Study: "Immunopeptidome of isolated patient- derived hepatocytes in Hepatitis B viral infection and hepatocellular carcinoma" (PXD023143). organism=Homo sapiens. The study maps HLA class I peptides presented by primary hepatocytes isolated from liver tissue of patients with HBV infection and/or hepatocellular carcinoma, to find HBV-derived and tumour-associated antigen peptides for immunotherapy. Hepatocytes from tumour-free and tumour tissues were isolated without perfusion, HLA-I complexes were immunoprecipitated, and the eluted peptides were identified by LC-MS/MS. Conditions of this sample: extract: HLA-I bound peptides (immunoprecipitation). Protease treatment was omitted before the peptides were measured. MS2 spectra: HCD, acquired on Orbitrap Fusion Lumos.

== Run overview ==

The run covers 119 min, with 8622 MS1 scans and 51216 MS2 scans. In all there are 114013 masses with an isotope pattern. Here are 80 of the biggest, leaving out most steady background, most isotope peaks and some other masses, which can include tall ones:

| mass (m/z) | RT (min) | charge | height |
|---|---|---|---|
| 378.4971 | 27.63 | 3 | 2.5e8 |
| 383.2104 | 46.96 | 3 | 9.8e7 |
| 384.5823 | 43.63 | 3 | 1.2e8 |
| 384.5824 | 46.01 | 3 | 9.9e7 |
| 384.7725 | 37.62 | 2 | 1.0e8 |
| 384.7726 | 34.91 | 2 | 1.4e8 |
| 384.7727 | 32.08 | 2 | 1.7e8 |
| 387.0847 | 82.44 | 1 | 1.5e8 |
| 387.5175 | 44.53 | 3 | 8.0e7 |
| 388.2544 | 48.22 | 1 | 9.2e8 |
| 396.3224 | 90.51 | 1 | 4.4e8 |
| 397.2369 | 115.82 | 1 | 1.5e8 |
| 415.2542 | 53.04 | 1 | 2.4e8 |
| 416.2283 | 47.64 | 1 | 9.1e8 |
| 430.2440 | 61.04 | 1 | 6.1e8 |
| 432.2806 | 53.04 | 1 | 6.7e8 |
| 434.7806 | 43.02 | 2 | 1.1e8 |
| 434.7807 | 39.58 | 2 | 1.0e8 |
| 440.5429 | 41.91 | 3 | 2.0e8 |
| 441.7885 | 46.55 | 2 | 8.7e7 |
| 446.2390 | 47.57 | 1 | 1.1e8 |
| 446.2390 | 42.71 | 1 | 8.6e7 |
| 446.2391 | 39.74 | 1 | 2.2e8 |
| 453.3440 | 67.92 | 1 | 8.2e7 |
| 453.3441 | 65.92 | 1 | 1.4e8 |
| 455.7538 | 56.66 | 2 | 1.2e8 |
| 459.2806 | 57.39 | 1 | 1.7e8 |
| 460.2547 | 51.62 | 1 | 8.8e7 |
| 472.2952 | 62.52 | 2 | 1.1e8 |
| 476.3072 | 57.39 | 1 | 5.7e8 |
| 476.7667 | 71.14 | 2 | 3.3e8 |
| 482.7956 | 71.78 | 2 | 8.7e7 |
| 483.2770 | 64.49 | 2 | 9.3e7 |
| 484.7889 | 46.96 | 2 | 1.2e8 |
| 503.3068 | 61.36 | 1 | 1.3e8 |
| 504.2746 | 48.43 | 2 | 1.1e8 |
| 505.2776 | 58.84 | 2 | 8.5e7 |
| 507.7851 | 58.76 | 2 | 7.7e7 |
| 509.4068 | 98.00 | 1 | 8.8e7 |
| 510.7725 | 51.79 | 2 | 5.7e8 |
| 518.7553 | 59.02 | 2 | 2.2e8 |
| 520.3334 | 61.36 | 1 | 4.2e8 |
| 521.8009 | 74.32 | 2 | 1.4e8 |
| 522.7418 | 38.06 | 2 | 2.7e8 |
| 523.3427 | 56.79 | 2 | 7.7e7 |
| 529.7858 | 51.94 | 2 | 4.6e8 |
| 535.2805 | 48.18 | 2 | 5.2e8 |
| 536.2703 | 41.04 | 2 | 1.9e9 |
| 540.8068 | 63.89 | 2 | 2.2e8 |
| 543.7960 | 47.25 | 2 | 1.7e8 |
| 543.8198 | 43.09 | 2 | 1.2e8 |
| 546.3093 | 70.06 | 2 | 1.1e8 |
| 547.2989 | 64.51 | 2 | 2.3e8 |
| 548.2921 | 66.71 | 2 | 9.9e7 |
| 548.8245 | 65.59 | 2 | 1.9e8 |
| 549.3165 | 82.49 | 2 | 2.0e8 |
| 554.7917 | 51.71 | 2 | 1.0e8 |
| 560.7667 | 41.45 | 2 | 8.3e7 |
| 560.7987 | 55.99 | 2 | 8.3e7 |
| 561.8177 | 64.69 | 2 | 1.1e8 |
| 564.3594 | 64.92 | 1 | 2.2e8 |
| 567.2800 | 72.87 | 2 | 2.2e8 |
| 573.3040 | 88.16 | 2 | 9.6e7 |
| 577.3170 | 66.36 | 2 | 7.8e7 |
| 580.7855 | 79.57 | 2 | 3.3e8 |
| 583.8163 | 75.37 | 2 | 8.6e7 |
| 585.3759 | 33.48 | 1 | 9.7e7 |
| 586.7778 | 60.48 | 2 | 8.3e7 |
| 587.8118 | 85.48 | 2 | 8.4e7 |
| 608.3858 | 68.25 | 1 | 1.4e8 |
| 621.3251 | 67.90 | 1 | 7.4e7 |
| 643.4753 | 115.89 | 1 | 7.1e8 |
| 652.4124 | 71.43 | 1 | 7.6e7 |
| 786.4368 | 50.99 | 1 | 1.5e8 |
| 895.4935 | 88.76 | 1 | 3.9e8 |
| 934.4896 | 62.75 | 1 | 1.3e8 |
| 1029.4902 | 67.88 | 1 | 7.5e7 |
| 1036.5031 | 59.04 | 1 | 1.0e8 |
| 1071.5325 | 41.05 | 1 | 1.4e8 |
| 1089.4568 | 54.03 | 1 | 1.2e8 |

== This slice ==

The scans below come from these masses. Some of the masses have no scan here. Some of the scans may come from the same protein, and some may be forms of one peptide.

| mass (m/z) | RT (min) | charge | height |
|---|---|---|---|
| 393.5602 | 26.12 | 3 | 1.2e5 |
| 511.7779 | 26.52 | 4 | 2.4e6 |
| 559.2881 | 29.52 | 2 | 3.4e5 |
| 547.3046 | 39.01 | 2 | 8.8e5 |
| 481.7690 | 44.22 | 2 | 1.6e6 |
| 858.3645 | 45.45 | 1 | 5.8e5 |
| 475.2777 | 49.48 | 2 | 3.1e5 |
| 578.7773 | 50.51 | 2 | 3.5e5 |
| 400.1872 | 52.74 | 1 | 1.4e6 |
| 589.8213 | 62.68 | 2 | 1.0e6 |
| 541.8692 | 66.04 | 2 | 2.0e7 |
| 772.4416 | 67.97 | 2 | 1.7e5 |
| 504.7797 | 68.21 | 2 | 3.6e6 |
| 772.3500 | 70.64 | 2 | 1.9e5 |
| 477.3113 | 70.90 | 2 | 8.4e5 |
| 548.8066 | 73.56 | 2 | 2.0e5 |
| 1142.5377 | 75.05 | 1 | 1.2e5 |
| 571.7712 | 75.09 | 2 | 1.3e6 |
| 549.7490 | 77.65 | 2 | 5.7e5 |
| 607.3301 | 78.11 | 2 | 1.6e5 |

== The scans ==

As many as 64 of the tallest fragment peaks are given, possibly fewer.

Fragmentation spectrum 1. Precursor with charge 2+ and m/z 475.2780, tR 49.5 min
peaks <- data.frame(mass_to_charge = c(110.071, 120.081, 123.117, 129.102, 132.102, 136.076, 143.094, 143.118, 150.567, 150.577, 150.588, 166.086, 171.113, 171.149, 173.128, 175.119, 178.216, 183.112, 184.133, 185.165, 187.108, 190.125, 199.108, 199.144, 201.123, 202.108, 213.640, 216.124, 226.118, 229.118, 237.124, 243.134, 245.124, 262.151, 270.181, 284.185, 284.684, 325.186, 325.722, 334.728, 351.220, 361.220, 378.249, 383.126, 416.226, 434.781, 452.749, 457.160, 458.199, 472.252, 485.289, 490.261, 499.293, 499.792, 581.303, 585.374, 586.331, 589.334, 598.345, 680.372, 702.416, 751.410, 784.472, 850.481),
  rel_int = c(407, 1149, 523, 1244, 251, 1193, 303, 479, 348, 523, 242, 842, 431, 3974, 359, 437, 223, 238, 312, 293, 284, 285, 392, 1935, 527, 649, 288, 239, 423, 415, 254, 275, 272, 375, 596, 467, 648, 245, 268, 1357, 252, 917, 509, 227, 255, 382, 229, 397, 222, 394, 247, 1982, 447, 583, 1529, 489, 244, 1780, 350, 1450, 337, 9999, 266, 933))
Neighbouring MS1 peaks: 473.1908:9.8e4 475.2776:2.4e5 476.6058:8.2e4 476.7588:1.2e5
Assigned peaks:
m/z 166.086: y1
m/z 237.124: y2
m/z 581.303: y5
m/z 680.372: y6
m/z 751.410: y7
m/z 850.481: y8
m/z 199.144: b2
m/z 270.181: b3
m/z 784.472: b8
m/z 171.149: a2
m/z 143.118: internal VA-CO
m/z 171.113: internal VA
m/z 187.108: internal VS
m/z 416.226: internal SRTA
m/z 120.081: imm(F)
Candidate: VVAVSRTAF
P(correct): 99%
Protein: Glycogen debranching enzyme (AGL, P35573)

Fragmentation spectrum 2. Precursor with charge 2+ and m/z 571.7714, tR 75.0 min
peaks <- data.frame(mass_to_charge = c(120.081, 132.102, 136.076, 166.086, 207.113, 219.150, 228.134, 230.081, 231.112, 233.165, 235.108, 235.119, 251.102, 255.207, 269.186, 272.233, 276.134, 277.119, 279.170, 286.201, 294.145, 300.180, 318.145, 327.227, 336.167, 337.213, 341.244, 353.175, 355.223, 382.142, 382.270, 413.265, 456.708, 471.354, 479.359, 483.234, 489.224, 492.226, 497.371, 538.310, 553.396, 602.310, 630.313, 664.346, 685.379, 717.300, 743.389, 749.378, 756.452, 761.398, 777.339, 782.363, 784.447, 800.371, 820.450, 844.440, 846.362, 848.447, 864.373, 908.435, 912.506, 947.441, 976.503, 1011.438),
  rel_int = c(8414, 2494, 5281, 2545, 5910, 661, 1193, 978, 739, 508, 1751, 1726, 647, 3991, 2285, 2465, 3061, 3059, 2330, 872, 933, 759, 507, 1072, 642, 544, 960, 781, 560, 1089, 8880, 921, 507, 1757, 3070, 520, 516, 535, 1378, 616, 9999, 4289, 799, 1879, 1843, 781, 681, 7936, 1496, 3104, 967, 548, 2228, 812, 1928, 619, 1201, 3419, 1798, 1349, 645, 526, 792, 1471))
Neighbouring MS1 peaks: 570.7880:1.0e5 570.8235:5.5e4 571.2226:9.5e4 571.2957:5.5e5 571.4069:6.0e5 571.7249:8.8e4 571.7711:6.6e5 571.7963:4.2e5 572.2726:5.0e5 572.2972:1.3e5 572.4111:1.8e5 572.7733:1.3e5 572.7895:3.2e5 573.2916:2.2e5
Assigned peaks:
m/z 132.102: y1
m/z 279.170: y2
m/z 664.346: y5
m/z 761.398: y6
m/z 908.435: y7
m/z 235.108: b2
m/z 382.142: b3
m/z 717.300: b6
m/z 864.373: b7
m/z 1011.438: b8
m/z 743.389: y6-H2O
m/z 844.440: y7-CH4SO
m/z 318.145: b3-CH4SO
m/z 800.371: b7-CH4SO
m/z 846.362: b7-H2O
m/z 947.441: b8-CH4SO
m/z 207.113: a2
m/z 336.167: internal PHT
m/z 483.234: internal PHTF
m/z 120.081: imm(F)
m/z 136.076: imm(Y)
Candidate: AYM(ox)PHTFFI
P(correct): 99%
Protein: UDP-N-acetylglucosamine--peptide N-acetylglucosaminyltransferase 110 kDa subunit (OGT, O15294)

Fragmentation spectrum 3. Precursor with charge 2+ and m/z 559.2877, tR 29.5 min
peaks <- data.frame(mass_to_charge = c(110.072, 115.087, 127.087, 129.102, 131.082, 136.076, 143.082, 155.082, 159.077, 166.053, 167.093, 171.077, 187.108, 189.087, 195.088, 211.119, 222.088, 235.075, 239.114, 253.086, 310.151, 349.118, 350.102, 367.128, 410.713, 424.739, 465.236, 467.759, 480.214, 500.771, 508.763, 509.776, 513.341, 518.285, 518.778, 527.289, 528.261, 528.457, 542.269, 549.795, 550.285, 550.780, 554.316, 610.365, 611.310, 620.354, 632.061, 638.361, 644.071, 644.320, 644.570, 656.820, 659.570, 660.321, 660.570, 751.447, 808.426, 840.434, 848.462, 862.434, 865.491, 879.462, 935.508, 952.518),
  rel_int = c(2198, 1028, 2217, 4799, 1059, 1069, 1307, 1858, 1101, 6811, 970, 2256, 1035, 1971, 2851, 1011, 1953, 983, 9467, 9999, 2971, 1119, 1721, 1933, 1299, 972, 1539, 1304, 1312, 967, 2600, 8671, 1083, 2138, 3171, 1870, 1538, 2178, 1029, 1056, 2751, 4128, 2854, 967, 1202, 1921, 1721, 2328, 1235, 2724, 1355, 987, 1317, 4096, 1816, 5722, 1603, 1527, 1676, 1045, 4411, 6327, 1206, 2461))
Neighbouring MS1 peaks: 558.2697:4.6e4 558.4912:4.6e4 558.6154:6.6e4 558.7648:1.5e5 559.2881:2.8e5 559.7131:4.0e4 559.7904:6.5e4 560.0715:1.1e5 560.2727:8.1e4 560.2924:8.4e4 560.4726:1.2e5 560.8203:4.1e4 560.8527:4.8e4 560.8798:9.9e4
Assigned peaks:
m/z 166.053: y1
m/z 253.086: y2
m/z 367.128: y3
m/z 480.214: y4
m/z 808.426: y7
m/z 879.462: y8
m/z 508.763: y9^2
m/z 239.114: b2
m/z 310.151: b3
m/z 638.361: b6
m/z 751.447: b7
m/z 865.491: b8
m/z 952.518: b9
m/z 189.087: y2-CH4SO
m/z 235.075: y2-H2O
m/z 349.118: y3-H2O
m/z 350.102: y3-NH3
m/z 862.434: y8-NH3
m/z 620.354: b6-H2O
m/z 848.462: b8-NH3
m/z 424.739: b8-NH3^2
m/z 467.759: b9-H2O^2
m/z 211.119: a2
m/z 610.365: a6
m/z 527.289: parent-CH4SO^2
m/z 550.285: parent-H2O^2
m/z 550.780: parent-NH3^2
m/z 110.072: imm(H)
Candidate: THAKSILNSM(ox)
P(correct): 99%
Protein: Kelch-like protein 12 (KLHL12, Q53G59)

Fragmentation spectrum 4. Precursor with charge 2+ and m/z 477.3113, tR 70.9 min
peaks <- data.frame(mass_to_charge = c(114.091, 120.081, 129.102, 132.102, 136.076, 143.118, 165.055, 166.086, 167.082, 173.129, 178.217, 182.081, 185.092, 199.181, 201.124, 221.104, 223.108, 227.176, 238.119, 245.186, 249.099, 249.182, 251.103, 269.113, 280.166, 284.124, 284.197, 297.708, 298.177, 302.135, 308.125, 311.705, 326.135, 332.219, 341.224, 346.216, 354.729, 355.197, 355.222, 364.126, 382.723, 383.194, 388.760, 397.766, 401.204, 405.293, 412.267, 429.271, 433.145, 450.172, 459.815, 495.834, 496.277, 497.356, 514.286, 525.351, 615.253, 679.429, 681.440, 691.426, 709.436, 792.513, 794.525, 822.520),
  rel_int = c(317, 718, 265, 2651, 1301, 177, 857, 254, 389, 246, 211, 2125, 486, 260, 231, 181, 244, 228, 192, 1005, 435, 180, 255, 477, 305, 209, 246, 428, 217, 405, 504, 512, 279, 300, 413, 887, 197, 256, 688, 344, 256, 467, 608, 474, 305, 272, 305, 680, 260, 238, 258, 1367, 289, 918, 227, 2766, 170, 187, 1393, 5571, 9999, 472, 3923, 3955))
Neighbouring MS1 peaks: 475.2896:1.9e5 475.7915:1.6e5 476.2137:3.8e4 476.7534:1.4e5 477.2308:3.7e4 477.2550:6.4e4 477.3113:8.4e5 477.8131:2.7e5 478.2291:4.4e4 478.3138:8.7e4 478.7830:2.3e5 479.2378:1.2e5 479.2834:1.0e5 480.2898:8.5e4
Assigned peaks:
m/z 132.102: y1
m/z 245.186: y2
m/z 332.219: y3
m/z 429.271: y4
m/z 412.267: b4
m/z 525.351: b5
m/z 311.705: b6^2
m/z 709.436: b7
m/z 355.222: b7^2
m/z 822.520: b8
m/z 114.091: y1-H2O
m/z 227.176: y2-H2O
m/z 691.426: b7-H2O
m/z 346.216: b7-H2O^2
m/z 497.356: a5
m/z 681.440: a7
m/z 794.525: a8
m/z 167.082: internal PS-H2O
m/z 173.129: internal SI-CO
m/z 185.092: internal PS
m/z 201.124: internal SI
m/z 280.166: internal LPS-H2O
m/z 298.177: internal LPS
Candidate: LARALPSIL
P(correct): 99%
Protein: Lipopolysaccharide-binding protein (LBP, P18428)

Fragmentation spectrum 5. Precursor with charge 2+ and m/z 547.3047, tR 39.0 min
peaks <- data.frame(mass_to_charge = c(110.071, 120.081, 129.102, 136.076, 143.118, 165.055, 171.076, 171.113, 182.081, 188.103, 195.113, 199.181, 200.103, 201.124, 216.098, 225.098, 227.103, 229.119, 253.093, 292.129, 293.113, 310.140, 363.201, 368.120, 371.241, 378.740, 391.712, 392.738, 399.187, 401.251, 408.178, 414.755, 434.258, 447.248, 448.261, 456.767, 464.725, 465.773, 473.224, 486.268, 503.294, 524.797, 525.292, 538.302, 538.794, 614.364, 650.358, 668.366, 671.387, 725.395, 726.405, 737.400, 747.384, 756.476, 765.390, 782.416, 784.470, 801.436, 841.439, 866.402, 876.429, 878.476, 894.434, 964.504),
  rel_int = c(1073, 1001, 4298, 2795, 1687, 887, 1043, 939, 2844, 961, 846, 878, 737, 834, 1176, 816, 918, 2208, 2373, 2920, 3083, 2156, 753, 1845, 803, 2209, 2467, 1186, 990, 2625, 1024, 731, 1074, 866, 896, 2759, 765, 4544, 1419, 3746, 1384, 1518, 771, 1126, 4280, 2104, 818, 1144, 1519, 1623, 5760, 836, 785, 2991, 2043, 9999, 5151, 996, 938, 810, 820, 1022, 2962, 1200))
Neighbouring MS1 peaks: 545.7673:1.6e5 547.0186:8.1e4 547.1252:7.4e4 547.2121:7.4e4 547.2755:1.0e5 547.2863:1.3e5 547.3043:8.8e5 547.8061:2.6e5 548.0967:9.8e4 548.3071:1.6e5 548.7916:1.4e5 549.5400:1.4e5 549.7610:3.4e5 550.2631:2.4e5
Assigned peaks:
m/z 182.081: y1
m/z 310.140: y2
m/z 371.241: b3
m/z 486.268: b4
m/z 614.364: b5
m/z 671.387: b6
m/z 784.470: b7
m/z 392.738: b7^2
m/z 456.767: b8^2
m/z 292.129: y2-H2O
m/z 293.113: y2-NH3
m/z 756.476: a7
m/z 538.302: parent-H2O^2
m/z 538.794: parent-NH3^2
m/z 136.076: imm(Y)
Candidate: RITDKGLQY
P(correct): 99%
Protein: Lipopolysaccharide-binding protein (LBP, P18428)

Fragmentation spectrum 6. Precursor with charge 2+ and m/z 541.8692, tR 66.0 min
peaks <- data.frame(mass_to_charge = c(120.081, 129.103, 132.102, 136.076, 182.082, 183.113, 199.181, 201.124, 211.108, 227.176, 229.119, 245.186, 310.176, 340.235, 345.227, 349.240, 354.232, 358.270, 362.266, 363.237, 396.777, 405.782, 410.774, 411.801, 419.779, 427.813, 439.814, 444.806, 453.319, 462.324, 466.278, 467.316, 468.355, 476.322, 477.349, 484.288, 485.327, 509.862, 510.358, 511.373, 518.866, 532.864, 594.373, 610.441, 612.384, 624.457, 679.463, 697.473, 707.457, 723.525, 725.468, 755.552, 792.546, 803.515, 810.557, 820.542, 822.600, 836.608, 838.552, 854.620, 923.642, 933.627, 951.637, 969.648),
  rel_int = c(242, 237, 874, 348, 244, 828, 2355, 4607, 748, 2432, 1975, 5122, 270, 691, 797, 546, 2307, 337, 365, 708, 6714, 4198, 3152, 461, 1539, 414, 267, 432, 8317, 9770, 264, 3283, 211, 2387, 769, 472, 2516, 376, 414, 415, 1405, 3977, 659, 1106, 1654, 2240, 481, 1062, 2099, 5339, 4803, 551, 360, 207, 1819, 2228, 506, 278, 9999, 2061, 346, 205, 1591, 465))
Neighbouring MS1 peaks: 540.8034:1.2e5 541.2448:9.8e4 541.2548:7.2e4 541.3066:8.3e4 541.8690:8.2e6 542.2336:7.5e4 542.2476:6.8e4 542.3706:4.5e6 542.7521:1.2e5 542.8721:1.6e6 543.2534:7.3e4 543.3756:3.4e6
Assigned peaks:
m/z 132.102: y1
m/z 245.186: y2
m/z 358.270: y3
m/z 755.552: y6
m/z 854.620: y7
m/z 427.813: y7^2
m/z 477.349: y8^2
m/z 229.119: b2
m/z 484.288: b4
m/z 612.384: b5
m/z 725.468: b6
m/z 363.237: b6^2
m/z 838.552: b7
m/z 419.779: b7^2
m/z 951.637: b8
m/z 476.322: b8^2
m/z 227.176: y2-H2O
m/z 211.108: b2-H2O
m/z 310.176: b3-H2O
m/z 466.278: b4-H2O
m/z 594.373: b5-H2O
m/z 707.457: b6-H2O
m/z 354.232: b6-H2O^2
m/z 820.542: b7-H2O
m/z 410.774: b7-H2O^2
m/z 933.627: b8-H2O
m/z 467.316: b8-H2O^2
m/z 201.124: a2
m/z 697.473: a6
m/z 810.557: a7
m/z 923.642: a8
m/z 532.864: parent-H2O^2
m/z 468.355: internal KILL
m/z 511.373: internal RKIL
Candidate: EVVRKILLL
P(correct): 99%
Protein: Unconventional myosin-IXb (MYO9B, Q13459)

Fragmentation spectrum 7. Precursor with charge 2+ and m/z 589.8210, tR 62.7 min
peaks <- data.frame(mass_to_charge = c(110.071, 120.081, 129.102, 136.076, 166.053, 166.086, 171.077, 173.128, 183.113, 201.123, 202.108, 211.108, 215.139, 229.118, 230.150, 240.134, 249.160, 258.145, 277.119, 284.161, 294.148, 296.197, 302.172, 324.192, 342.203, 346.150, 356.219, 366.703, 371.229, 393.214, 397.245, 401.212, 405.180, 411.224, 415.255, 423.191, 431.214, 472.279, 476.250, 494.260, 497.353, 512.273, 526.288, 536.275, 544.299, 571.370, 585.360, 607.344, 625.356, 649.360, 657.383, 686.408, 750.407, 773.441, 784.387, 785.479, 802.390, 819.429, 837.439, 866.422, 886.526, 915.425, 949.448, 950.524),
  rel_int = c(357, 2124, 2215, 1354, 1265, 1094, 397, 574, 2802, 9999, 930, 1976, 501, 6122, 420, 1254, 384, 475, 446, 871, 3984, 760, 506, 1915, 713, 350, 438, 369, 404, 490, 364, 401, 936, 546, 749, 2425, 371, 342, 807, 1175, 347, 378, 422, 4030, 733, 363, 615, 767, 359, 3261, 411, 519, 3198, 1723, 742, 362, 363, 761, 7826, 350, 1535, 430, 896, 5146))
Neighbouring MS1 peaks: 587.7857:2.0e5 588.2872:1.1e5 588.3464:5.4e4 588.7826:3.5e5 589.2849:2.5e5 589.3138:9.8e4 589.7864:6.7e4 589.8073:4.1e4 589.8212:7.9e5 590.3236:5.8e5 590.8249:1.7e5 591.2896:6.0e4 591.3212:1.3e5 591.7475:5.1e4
Assigned peaks:
m/z 166.053: y1
m/z 294.148: y2
m/z 423.191: y3
m/z 536.275: y4
m/z 649.360: y5
m/z 750.407: y6
m/z 837.439: y7
m/z 950.524: y8
m/z 229.118: b2
m/z 342.203: b3
m/z 230.150: y2-CH4SO
m/z 277.119: y2-NH3
m/z 405.180: y3-H2O
m/z 472.279: y4-CH4SO
m/z 585.360: y5-CH4SO
m/z 686.408: y6-CH4SO
m/z 366.703: y6-H2O^2
m/z 773.441: y7-CH4SO
m/z 819.429: y7-H2O
m/z 886.526: y8-CH4SO
m/z 211.108: b2-H2O
m/z 324.192: b3-H2O
m/z 411.224: b4-H2O
m/z 512.273: b5-H2O
m/z 625.356: b6-H2O
m/z 201.123: a2
m/z 215.139: internal TL
m/z 240.134: internal EK-H2O
m/z 258.145: internal EK
m/z 284.161: internal IST-H2O
m/z 302.172: internal IST
m/z 356.219: internal LLE
m/z 371.229: internal LEK
m/z 415.255: internal ISTL
Candidate: EVISTLLEKM(ox)
P(correct): 99%
Protein: Unconventional myosin-IXb (MYO9B, Q13459)

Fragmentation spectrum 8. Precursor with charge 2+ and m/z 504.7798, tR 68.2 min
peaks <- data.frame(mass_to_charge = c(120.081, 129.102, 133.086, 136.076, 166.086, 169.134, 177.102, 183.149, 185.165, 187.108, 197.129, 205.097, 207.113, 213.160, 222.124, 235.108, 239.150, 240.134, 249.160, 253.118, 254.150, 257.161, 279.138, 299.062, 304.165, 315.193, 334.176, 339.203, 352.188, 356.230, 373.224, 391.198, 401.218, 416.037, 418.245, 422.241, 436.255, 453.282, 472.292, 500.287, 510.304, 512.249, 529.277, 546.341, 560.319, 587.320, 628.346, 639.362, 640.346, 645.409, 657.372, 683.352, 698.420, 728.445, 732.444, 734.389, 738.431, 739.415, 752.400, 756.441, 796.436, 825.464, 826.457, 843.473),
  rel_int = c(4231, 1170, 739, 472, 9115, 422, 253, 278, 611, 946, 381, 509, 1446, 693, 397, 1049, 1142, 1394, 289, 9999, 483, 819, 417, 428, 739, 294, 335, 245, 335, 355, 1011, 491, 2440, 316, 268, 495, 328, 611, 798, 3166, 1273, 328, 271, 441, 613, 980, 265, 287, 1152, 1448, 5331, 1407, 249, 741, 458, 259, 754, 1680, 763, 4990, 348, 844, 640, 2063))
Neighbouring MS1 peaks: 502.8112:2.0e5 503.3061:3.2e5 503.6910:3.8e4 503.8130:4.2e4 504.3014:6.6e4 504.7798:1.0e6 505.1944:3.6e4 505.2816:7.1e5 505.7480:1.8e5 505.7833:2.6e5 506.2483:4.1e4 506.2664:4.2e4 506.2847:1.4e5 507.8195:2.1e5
Assigned peaks:
m/z 166.086: y1
m/z 253.118: y2
m/z 352.188: y3
m/z 752.400: y7
m/z 257.161: b2
m/z 453.282: b4
m/z 510.304: b5
m/z 657.372: b6
m/z 756.441: b7
m/z 843.473: b8
m/z 422.241: b8^2
m/z 235.108: y2-H2O
m/z 334.176: y3-H2O
m/z 734.389: y7-H2O
m/z 239.150: b2-H2O
m/z 240.134: b2-NH3
m/z 436.255: b4-NH3
m/z 639.362: b6-H2O
m/z 640.346: b6-NH3
m/z 738.431: b7-H2O
m/z 739.415: b7-NH3
m/z 825.464: b8-H2O
m/z 728.445: a7
m/z 169.134: internal PV-CO
m/z 177.102: internal GF-CO
m/z 187.108: internal VS
m/z 197.129: internal PV
m/z 205.097: internal GF
m/z 254.150: internal PVG
m/z 304.165: internal VGF
m/z 391.198: internal GFVS
m/z 401.218: internal PVGF
m/z 500.287: internal PVGFV
m/z 587.320: internal PVGFVS
m/z 120.081: imm(F)
Candidate: KQPVGFVSF
P(correct): 99%
Protein: RNA-binding protein with multiple splicing (RBPMS, Q93062)

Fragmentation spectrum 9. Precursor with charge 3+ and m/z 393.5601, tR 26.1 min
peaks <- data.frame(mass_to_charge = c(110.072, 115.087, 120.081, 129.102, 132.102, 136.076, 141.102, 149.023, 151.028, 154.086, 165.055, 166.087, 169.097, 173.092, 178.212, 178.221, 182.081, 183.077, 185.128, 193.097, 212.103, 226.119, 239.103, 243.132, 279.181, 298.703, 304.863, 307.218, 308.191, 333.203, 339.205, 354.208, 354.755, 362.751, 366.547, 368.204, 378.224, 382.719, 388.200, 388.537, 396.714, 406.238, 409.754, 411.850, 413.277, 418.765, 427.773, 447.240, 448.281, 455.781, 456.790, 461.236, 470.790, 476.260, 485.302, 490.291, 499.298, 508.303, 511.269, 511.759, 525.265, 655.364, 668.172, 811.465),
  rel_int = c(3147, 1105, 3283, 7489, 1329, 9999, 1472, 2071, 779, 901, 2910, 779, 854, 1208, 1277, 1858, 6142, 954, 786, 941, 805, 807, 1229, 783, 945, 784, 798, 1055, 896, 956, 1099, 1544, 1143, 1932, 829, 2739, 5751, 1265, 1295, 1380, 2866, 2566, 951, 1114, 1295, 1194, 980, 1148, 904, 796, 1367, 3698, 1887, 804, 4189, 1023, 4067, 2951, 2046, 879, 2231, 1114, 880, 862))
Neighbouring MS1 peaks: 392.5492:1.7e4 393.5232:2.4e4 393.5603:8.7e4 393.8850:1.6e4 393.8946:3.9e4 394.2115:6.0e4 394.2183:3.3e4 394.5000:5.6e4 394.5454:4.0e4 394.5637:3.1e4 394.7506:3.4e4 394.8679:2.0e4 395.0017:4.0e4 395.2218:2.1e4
Assigned peaks:
m/z 182.081: y1
m/z 239.103: y2
m/z 298.703: b5^2
m/z 362.751: b6^2
m/z 470.790: b8^2
m/z 499.298: b9^2
m/z 490.291: b9-H2O^2
m/z 136.076: imm(Y)
Candidate: RLRVAKESGY
P(correct): 90%
Protein: Glycogen debranching enzyme (AGL, P35573)

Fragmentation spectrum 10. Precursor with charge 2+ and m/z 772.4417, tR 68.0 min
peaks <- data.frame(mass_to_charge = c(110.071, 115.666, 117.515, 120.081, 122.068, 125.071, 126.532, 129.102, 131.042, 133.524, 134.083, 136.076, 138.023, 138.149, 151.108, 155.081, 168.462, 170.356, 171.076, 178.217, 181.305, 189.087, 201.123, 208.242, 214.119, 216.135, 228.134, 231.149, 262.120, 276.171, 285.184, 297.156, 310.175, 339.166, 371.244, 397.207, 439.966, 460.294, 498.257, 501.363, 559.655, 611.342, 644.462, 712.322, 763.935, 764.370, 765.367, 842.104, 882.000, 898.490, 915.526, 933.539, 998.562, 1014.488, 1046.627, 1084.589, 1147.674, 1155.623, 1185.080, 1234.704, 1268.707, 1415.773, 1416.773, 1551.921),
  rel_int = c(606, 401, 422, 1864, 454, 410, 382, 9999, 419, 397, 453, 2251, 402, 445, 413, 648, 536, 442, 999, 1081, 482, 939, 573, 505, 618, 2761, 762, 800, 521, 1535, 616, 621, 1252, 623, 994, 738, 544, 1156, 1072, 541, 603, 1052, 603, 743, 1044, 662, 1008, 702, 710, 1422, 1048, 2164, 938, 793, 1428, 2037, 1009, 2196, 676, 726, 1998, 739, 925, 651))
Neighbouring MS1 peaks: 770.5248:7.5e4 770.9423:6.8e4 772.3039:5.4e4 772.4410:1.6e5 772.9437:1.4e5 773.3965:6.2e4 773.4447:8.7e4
Assigned peaks:
m/z 310.175: y2
m/z 397.207: y3
m/z 498.257: y4
m/z 611.342: y5
m/z 898.490: y8
m/z 1084.589: y10
m/z 1155.623: y11
m/z 1268.707: y12
m/z 1415.773: y13
m/z 276.171: b2
m/z 460.294: b4
m/z 933.539: b9
m/z 1046.627: b10
m/z 1147.674: b11
m/z 1234.704: b12
m/z 371.244: b3-H2O
m/z 915.526: b9-H2O
m/z 763.935: parent-NH3^2
m/z 171.076: internal ST-H2O
m/z 189.087: internal ST
m/z 201.123: internal TV
m/z 216.135: internal SK
m/z 120.081: imm(F)
m/z 136.076: imm(Y)
m/z 1416.773: y13 iso1
Candidate: KFLASVSTVLTSKY
P(correct): 99%
Protein: Hemoglobin subunit alpha (HBA1, P69905) (or a close relative)

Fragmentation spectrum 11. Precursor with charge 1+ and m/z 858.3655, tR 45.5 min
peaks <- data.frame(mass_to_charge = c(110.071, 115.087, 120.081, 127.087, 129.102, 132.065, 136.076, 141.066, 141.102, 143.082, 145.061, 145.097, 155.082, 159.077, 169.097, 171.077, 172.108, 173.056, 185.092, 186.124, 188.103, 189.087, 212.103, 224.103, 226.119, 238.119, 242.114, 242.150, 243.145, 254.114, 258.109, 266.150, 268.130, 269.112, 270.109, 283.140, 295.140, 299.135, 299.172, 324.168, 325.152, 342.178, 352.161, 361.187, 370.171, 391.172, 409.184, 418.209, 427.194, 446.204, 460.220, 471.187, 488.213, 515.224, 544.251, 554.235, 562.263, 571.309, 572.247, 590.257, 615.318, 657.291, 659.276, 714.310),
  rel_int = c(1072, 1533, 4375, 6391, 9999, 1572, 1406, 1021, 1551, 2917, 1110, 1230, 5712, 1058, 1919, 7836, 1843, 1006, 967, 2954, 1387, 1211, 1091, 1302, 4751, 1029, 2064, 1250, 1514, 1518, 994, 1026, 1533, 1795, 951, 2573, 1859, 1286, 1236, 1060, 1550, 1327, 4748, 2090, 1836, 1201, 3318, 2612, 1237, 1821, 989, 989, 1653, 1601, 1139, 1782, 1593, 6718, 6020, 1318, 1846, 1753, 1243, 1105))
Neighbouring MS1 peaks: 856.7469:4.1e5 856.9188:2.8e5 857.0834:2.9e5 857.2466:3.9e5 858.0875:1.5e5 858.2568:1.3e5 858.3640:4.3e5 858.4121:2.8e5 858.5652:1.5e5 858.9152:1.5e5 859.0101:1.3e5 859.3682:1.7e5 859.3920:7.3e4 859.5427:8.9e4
Assigned peaks:
m/z 269.112: y2
m/z 657.291: y6
m/z 714.310: y7
m/z 145.061: b2
m/z 299.135: b4
m/z 370.171: b5
m/z 427.194: b6
m/z 590.257: b7
m/z 471.187: y4-H2O
m/z 352.161: b5-H2O
m/z 409.184: b6-H2O
m/z 572.247: b7-H2O
m/z 659.276: b8-H2O
m/z 342.178: a5
m/z 562.263: a7
m/z 224.103: internal SGP-H2O
m/z 226.119: internal GPA
m/z 242.114: internal SGP
m/z 283.140: internal GPAG
m/z 136.076: imm(Y)
Candidate: GSGPAGYSY
P(correct): 95%
Protein: Male-enhanced antigen 1 (MEA1, Q16626)

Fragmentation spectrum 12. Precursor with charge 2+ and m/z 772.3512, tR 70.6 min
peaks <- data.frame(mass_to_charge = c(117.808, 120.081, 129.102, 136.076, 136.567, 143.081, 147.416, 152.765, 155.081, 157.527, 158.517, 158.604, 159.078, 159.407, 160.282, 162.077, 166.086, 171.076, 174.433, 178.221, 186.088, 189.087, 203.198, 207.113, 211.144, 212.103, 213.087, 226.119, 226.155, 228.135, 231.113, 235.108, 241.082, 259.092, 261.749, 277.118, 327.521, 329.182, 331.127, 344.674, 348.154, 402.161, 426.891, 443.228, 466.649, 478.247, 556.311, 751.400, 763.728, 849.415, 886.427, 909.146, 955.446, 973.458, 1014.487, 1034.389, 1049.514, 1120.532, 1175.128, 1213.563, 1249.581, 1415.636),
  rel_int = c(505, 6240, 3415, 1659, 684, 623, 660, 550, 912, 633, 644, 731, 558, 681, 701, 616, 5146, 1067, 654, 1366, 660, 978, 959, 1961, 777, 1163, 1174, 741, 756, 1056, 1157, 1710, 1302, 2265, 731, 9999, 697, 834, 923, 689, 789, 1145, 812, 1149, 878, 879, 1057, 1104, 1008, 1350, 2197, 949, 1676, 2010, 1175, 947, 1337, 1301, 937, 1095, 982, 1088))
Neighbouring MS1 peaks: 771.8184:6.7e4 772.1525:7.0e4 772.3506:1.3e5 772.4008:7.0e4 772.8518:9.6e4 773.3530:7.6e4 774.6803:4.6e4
Assigned peaks:
m/z 166.086: y1
m/z 1213.563: y10
m/z 331.127: b3
m/z 402.161: b4
m/z 886.427: b8
m/z 973.458: b9
m/z 1120.532: b10
m/z 1249.581: b11
m/z 277.118: y2-H2O
m/z 955.446: b9-H2O
m/z 189.087: a2
m/z 329.182: internal QLS
m/z 443.228: internal ADKQ
m/z 120.081: imm(F)
Candidate: DTNADKQLSFEEF
P(correct): 95%
Protein: Protein S100-A9 (S100A9, P06702)

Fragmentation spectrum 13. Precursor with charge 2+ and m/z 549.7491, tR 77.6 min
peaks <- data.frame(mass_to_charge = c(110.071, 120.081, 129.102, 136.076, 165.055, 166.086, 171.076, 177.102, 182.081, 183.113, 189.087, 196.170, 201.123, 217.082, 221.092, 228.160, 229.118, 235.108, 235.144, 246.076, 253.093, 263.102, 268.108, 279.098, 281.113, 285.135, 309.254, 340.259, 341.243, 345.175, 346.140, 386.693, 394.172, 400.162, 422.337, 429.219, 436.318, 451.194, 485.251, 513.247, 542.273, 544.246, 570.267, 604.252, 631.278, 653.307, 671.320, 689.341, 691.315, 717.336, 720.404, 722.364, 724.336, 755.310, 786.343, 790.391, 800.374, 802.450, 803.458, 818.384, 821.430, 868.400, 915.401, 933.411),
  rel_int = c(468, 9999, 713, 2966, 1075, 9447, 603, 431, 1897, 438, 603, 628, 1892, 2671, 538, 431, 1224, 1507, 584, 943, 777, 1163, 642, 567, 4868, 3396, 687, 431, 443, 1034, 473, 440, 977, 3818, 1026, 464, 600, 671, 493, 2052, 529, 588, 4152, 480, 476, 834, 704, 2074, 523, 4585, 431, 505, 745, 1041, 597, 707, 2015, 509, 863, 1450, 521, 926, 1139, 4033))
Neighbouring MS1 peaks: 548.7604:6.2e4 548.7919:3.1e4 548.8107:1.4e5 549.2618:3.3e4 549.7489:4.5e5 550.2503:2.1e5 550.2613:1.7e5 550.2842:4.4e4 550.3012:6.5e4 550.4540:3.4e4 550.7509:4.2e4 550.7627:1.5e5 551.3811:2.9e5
Assigned peaks:
m/z 166.086: y1
m/z 281.113: y2
m/z 285.135: b2
m/z 400.162: b3
m/z 513.247: b4
m/z 570.267: b5
m/z 717.336: b6
m/z 818.384: b7
m/z 933.411: b8
m/z 263.102: y2-H2O
m/z 800.374: b7-H2O
m/z 915.401: b8-H2O
m/z 485.251: a4
m/z 542.273: a5
m/z 689.341: a6
m/z 790.391: a7
m/z 189.087: internal TD-CO
m/z 201.123: internal DL-CO
m/z 217.082: internal TD
m/z 229.118: internal DL
m/z 253.093: internal HD
m/z 110.071: imm(H)
m/z 120.081: imm(F)
Candidate: FHDLGFTDF
P(correct): 99%
Protein: Ras-responsive element-binding protein 1 (RREB1, Q92766)

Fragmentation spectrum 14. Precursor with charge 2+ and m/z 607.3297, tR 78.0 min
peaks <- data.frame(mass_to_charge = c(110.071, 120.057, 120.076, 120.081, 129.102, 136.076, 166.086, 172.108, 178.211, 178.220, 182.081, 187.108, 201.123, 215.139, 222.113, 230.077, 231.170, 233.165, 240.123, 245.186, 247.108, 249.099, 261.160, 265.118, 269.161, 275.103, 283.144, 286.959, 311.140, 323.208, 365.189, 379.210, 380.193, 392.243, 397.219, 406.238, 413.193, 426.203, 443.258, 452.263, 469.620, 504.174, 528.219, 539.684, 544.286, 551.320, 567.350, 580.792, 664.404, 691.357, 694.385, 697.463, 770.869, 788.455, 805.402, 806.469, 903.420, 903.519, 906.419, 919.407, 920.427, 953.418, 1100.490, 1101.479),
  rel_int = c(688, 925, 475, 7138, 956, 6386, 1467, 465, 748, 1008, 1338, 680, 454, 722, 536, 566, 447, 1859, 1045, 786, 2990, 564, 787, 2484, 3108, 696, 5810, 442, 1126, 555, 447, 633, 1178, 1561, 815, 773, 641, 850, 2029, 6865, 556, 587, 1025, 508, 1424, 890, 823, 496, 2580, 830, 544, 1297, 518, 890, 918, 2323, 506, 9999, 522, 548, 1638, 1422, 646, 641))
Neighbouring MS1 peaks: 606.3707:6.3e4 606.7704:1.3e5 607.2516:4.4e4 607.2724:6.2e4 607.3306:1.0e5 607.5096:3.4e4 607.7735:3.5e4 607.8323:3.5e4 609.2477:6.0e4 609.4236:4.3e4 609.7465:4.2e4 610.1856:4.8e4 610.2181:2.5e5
Assigned peaks: none
Candidate: not identified

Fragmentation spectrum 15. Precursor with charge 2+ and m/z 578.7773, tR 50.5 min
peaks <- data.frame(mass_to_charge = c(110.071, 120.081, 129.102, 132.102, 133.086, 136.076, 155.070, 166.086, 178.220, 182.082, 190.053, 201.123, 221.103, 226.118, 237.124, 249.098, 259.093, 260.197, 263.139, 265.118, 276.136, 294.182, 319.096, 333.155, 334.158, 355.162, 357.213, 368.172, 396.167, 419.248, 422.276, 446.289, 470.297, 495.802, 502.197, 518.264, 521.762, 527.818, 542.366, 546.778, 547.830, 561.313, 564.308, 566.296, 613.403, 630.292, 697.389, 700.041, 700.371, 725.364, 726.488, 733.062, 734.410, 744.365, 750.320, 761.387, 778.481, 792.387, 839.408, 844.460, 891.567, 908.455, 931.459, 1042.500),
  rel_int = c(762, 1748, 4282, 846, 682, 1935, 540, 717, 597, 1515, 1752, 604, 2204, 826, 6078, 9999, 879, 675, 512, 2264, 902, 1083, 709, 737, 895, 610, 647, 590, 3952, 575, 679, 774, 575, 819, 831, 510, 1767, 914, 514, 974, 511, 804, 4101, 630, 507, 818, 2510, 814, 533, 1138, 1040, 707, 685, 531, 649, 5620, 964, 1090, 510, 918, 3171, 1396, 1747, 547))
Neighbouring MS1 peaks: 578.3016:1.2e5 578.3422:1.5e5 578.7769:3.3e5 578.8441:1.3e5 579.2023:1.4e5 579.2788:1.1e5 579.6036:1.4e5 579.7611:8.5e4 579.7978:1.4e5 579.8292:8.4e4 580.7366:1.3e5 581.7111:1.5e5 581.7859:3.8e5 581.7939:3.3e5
Assigned peaks:
m/z 132.102: y1
m/z 260.197: y2
m/z 761.387: y6
m/z 908.455: y7
m/z 249.098: b2
m/z 396.167: b3
m/z 750.320: b6
m/z 518.264: y4-NH3
m/z 697.389: y6-CH4SO
m/z 744.365: y6-NH3
m/z 844.460: y7-CH4SO
m/z 221.103: a2
m/z 368.172: a3
m/z 546.778: parent-CH4SO^2
m/z 355.162: internal PEQ
m/z 502.197: internal PEQM(ox)
m/z 630.292: internal PEQM(ox)K
m/z 110.071: imm(H)
m/z 120.081: imm(F)
Candidate: (pyro)-QHFPEQM(ox)KL
P(correct): 99%
Protein: TATA box-binding protein-associated factor RNA polymerase I subunit B (TAF1B, Q53T94)

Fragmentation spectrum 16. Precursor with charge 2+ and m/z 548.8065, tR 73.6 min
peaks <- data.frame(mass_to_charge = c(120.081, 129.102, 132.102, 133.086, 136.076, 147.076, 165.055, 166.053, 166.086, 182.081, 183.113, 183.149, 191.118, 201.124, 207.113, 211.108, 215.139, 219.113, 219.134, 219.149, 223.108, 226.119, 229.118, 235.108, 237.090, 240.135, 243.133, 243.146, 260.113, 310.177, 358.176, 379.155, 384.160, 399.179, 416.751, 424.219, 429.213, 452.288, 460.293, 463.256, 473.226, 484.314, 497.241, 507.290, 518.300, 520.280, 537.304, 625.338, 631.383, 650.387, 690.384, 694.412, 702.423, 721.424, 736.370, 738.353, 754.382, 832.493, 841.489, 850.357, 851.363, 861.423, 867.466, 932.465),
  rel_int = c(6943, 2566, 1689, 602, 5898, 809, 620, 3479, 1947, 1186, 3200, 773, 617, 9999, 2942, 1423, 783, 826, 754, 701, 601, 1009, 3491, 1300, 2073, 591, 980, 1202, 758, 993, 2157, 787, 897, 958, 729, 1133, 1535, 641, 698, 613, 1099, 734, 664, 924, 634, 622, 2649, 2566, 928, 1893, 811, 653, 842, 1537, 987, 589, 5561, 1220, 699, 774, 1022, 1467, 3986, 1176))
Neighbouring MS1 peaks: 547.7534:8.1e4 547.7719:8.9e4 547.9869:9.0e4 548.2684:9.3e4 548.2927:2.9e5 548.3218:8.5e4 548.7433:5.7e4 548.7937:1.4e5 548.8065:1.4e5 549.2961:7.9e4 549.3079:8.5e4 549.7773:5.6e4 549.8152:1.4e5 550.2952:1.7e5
Assigned peaks:
m/z 182.081: y1
m/z 310.177: y2
m/z 424.219: y3
m/z 537.304: y4
m/z 650.387: y5
m/z 721.424: y6
m/z 229.118: b2
m/z 520.280: y4-NH3
m/z 211.108: b2-H2O
m/z 358.176: b3-H2O
m/z 429.213: b4-H2O
m/z 201.124: a2
m/z 120.081: imm(F)
m/z 136.076: imm(Y)
Candidate: EVFAILNKY
P(correct): 99%
Protein: Cytoplasmic FMR1-interacting protein 2 (CYFIP2, Q96F07)

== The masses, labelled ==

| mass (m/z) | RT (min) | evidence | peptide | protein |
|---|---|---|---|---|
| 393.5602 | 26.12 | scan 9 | RLRVAKESGY | AGL |
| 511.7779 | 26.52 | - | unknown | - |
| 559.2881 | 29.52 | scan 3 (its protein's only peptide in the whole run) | THAKSILNSM(ox) | KLHL12 (rests on one peptide) |
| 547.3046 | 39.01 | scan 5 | RITDKGLQY | LBP |
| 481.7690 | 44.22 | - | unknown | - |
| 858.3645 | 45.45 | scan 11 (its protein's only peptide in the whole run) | GSGPAGYSY | MEA1 (rests on one peptide) |
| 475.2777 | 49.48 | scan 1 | VVAVSRTAF | AGL |
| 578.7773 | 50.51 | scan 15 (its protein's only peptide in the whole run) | (pyro)-QHFPEQM(ox)KL | TAF1B (rests on one peptide) |
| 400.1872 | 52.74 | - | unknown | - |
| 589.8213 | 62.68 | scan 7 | EVISTLLEKM(ox) | MYO9B |
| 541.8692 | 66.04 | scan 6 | EVVRKILLL | MYO9B |
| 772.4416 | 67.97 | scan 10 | KFLASVSTVLTSKY | HBA1 (or a close relative) |
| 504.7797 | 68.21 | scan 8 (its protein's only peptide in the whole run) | KQPVGFVSF | RBPMS (rests on one peptide) |
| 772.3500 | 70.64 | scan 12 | DTNADKQLSFEEF | S100A9 |
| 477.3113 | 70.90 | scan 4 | LARALPSIL | LBP |
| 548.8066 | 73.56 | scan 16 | EVFAILNKY | CYFIP2 |
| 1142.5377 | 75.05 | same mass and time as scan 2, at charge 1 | AYM(ox)PHTFFI | OGT |
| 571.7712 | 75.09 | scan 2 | AYM(ox)PHTFFI | OGT |
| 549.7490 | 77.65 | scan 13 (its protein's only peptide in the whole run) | FHDLGFTDF | RREB1 (rests on one peptide) |
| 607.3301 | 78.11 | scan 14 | unknown | - |

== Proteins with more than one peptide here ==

- Scans 1 and 9: 2 peptides of Glycogen debranching enzyme (AGL, P35573). These scans cover residues 146-155 and 743-751 of its 1532 residues.
- Scans 4 and 5: 2 peptides of Lipopolysaccharide-binding protein (LBP, P18428). These scans cover residues 4-12 and 33-41 of its 481 residues.
- Scans 6 and 7: 2 peptides of Unconventional myosin-IXb (MYO9B, Q13459). These scans cover residues 915-924 and 955-963 of its 2157 residues.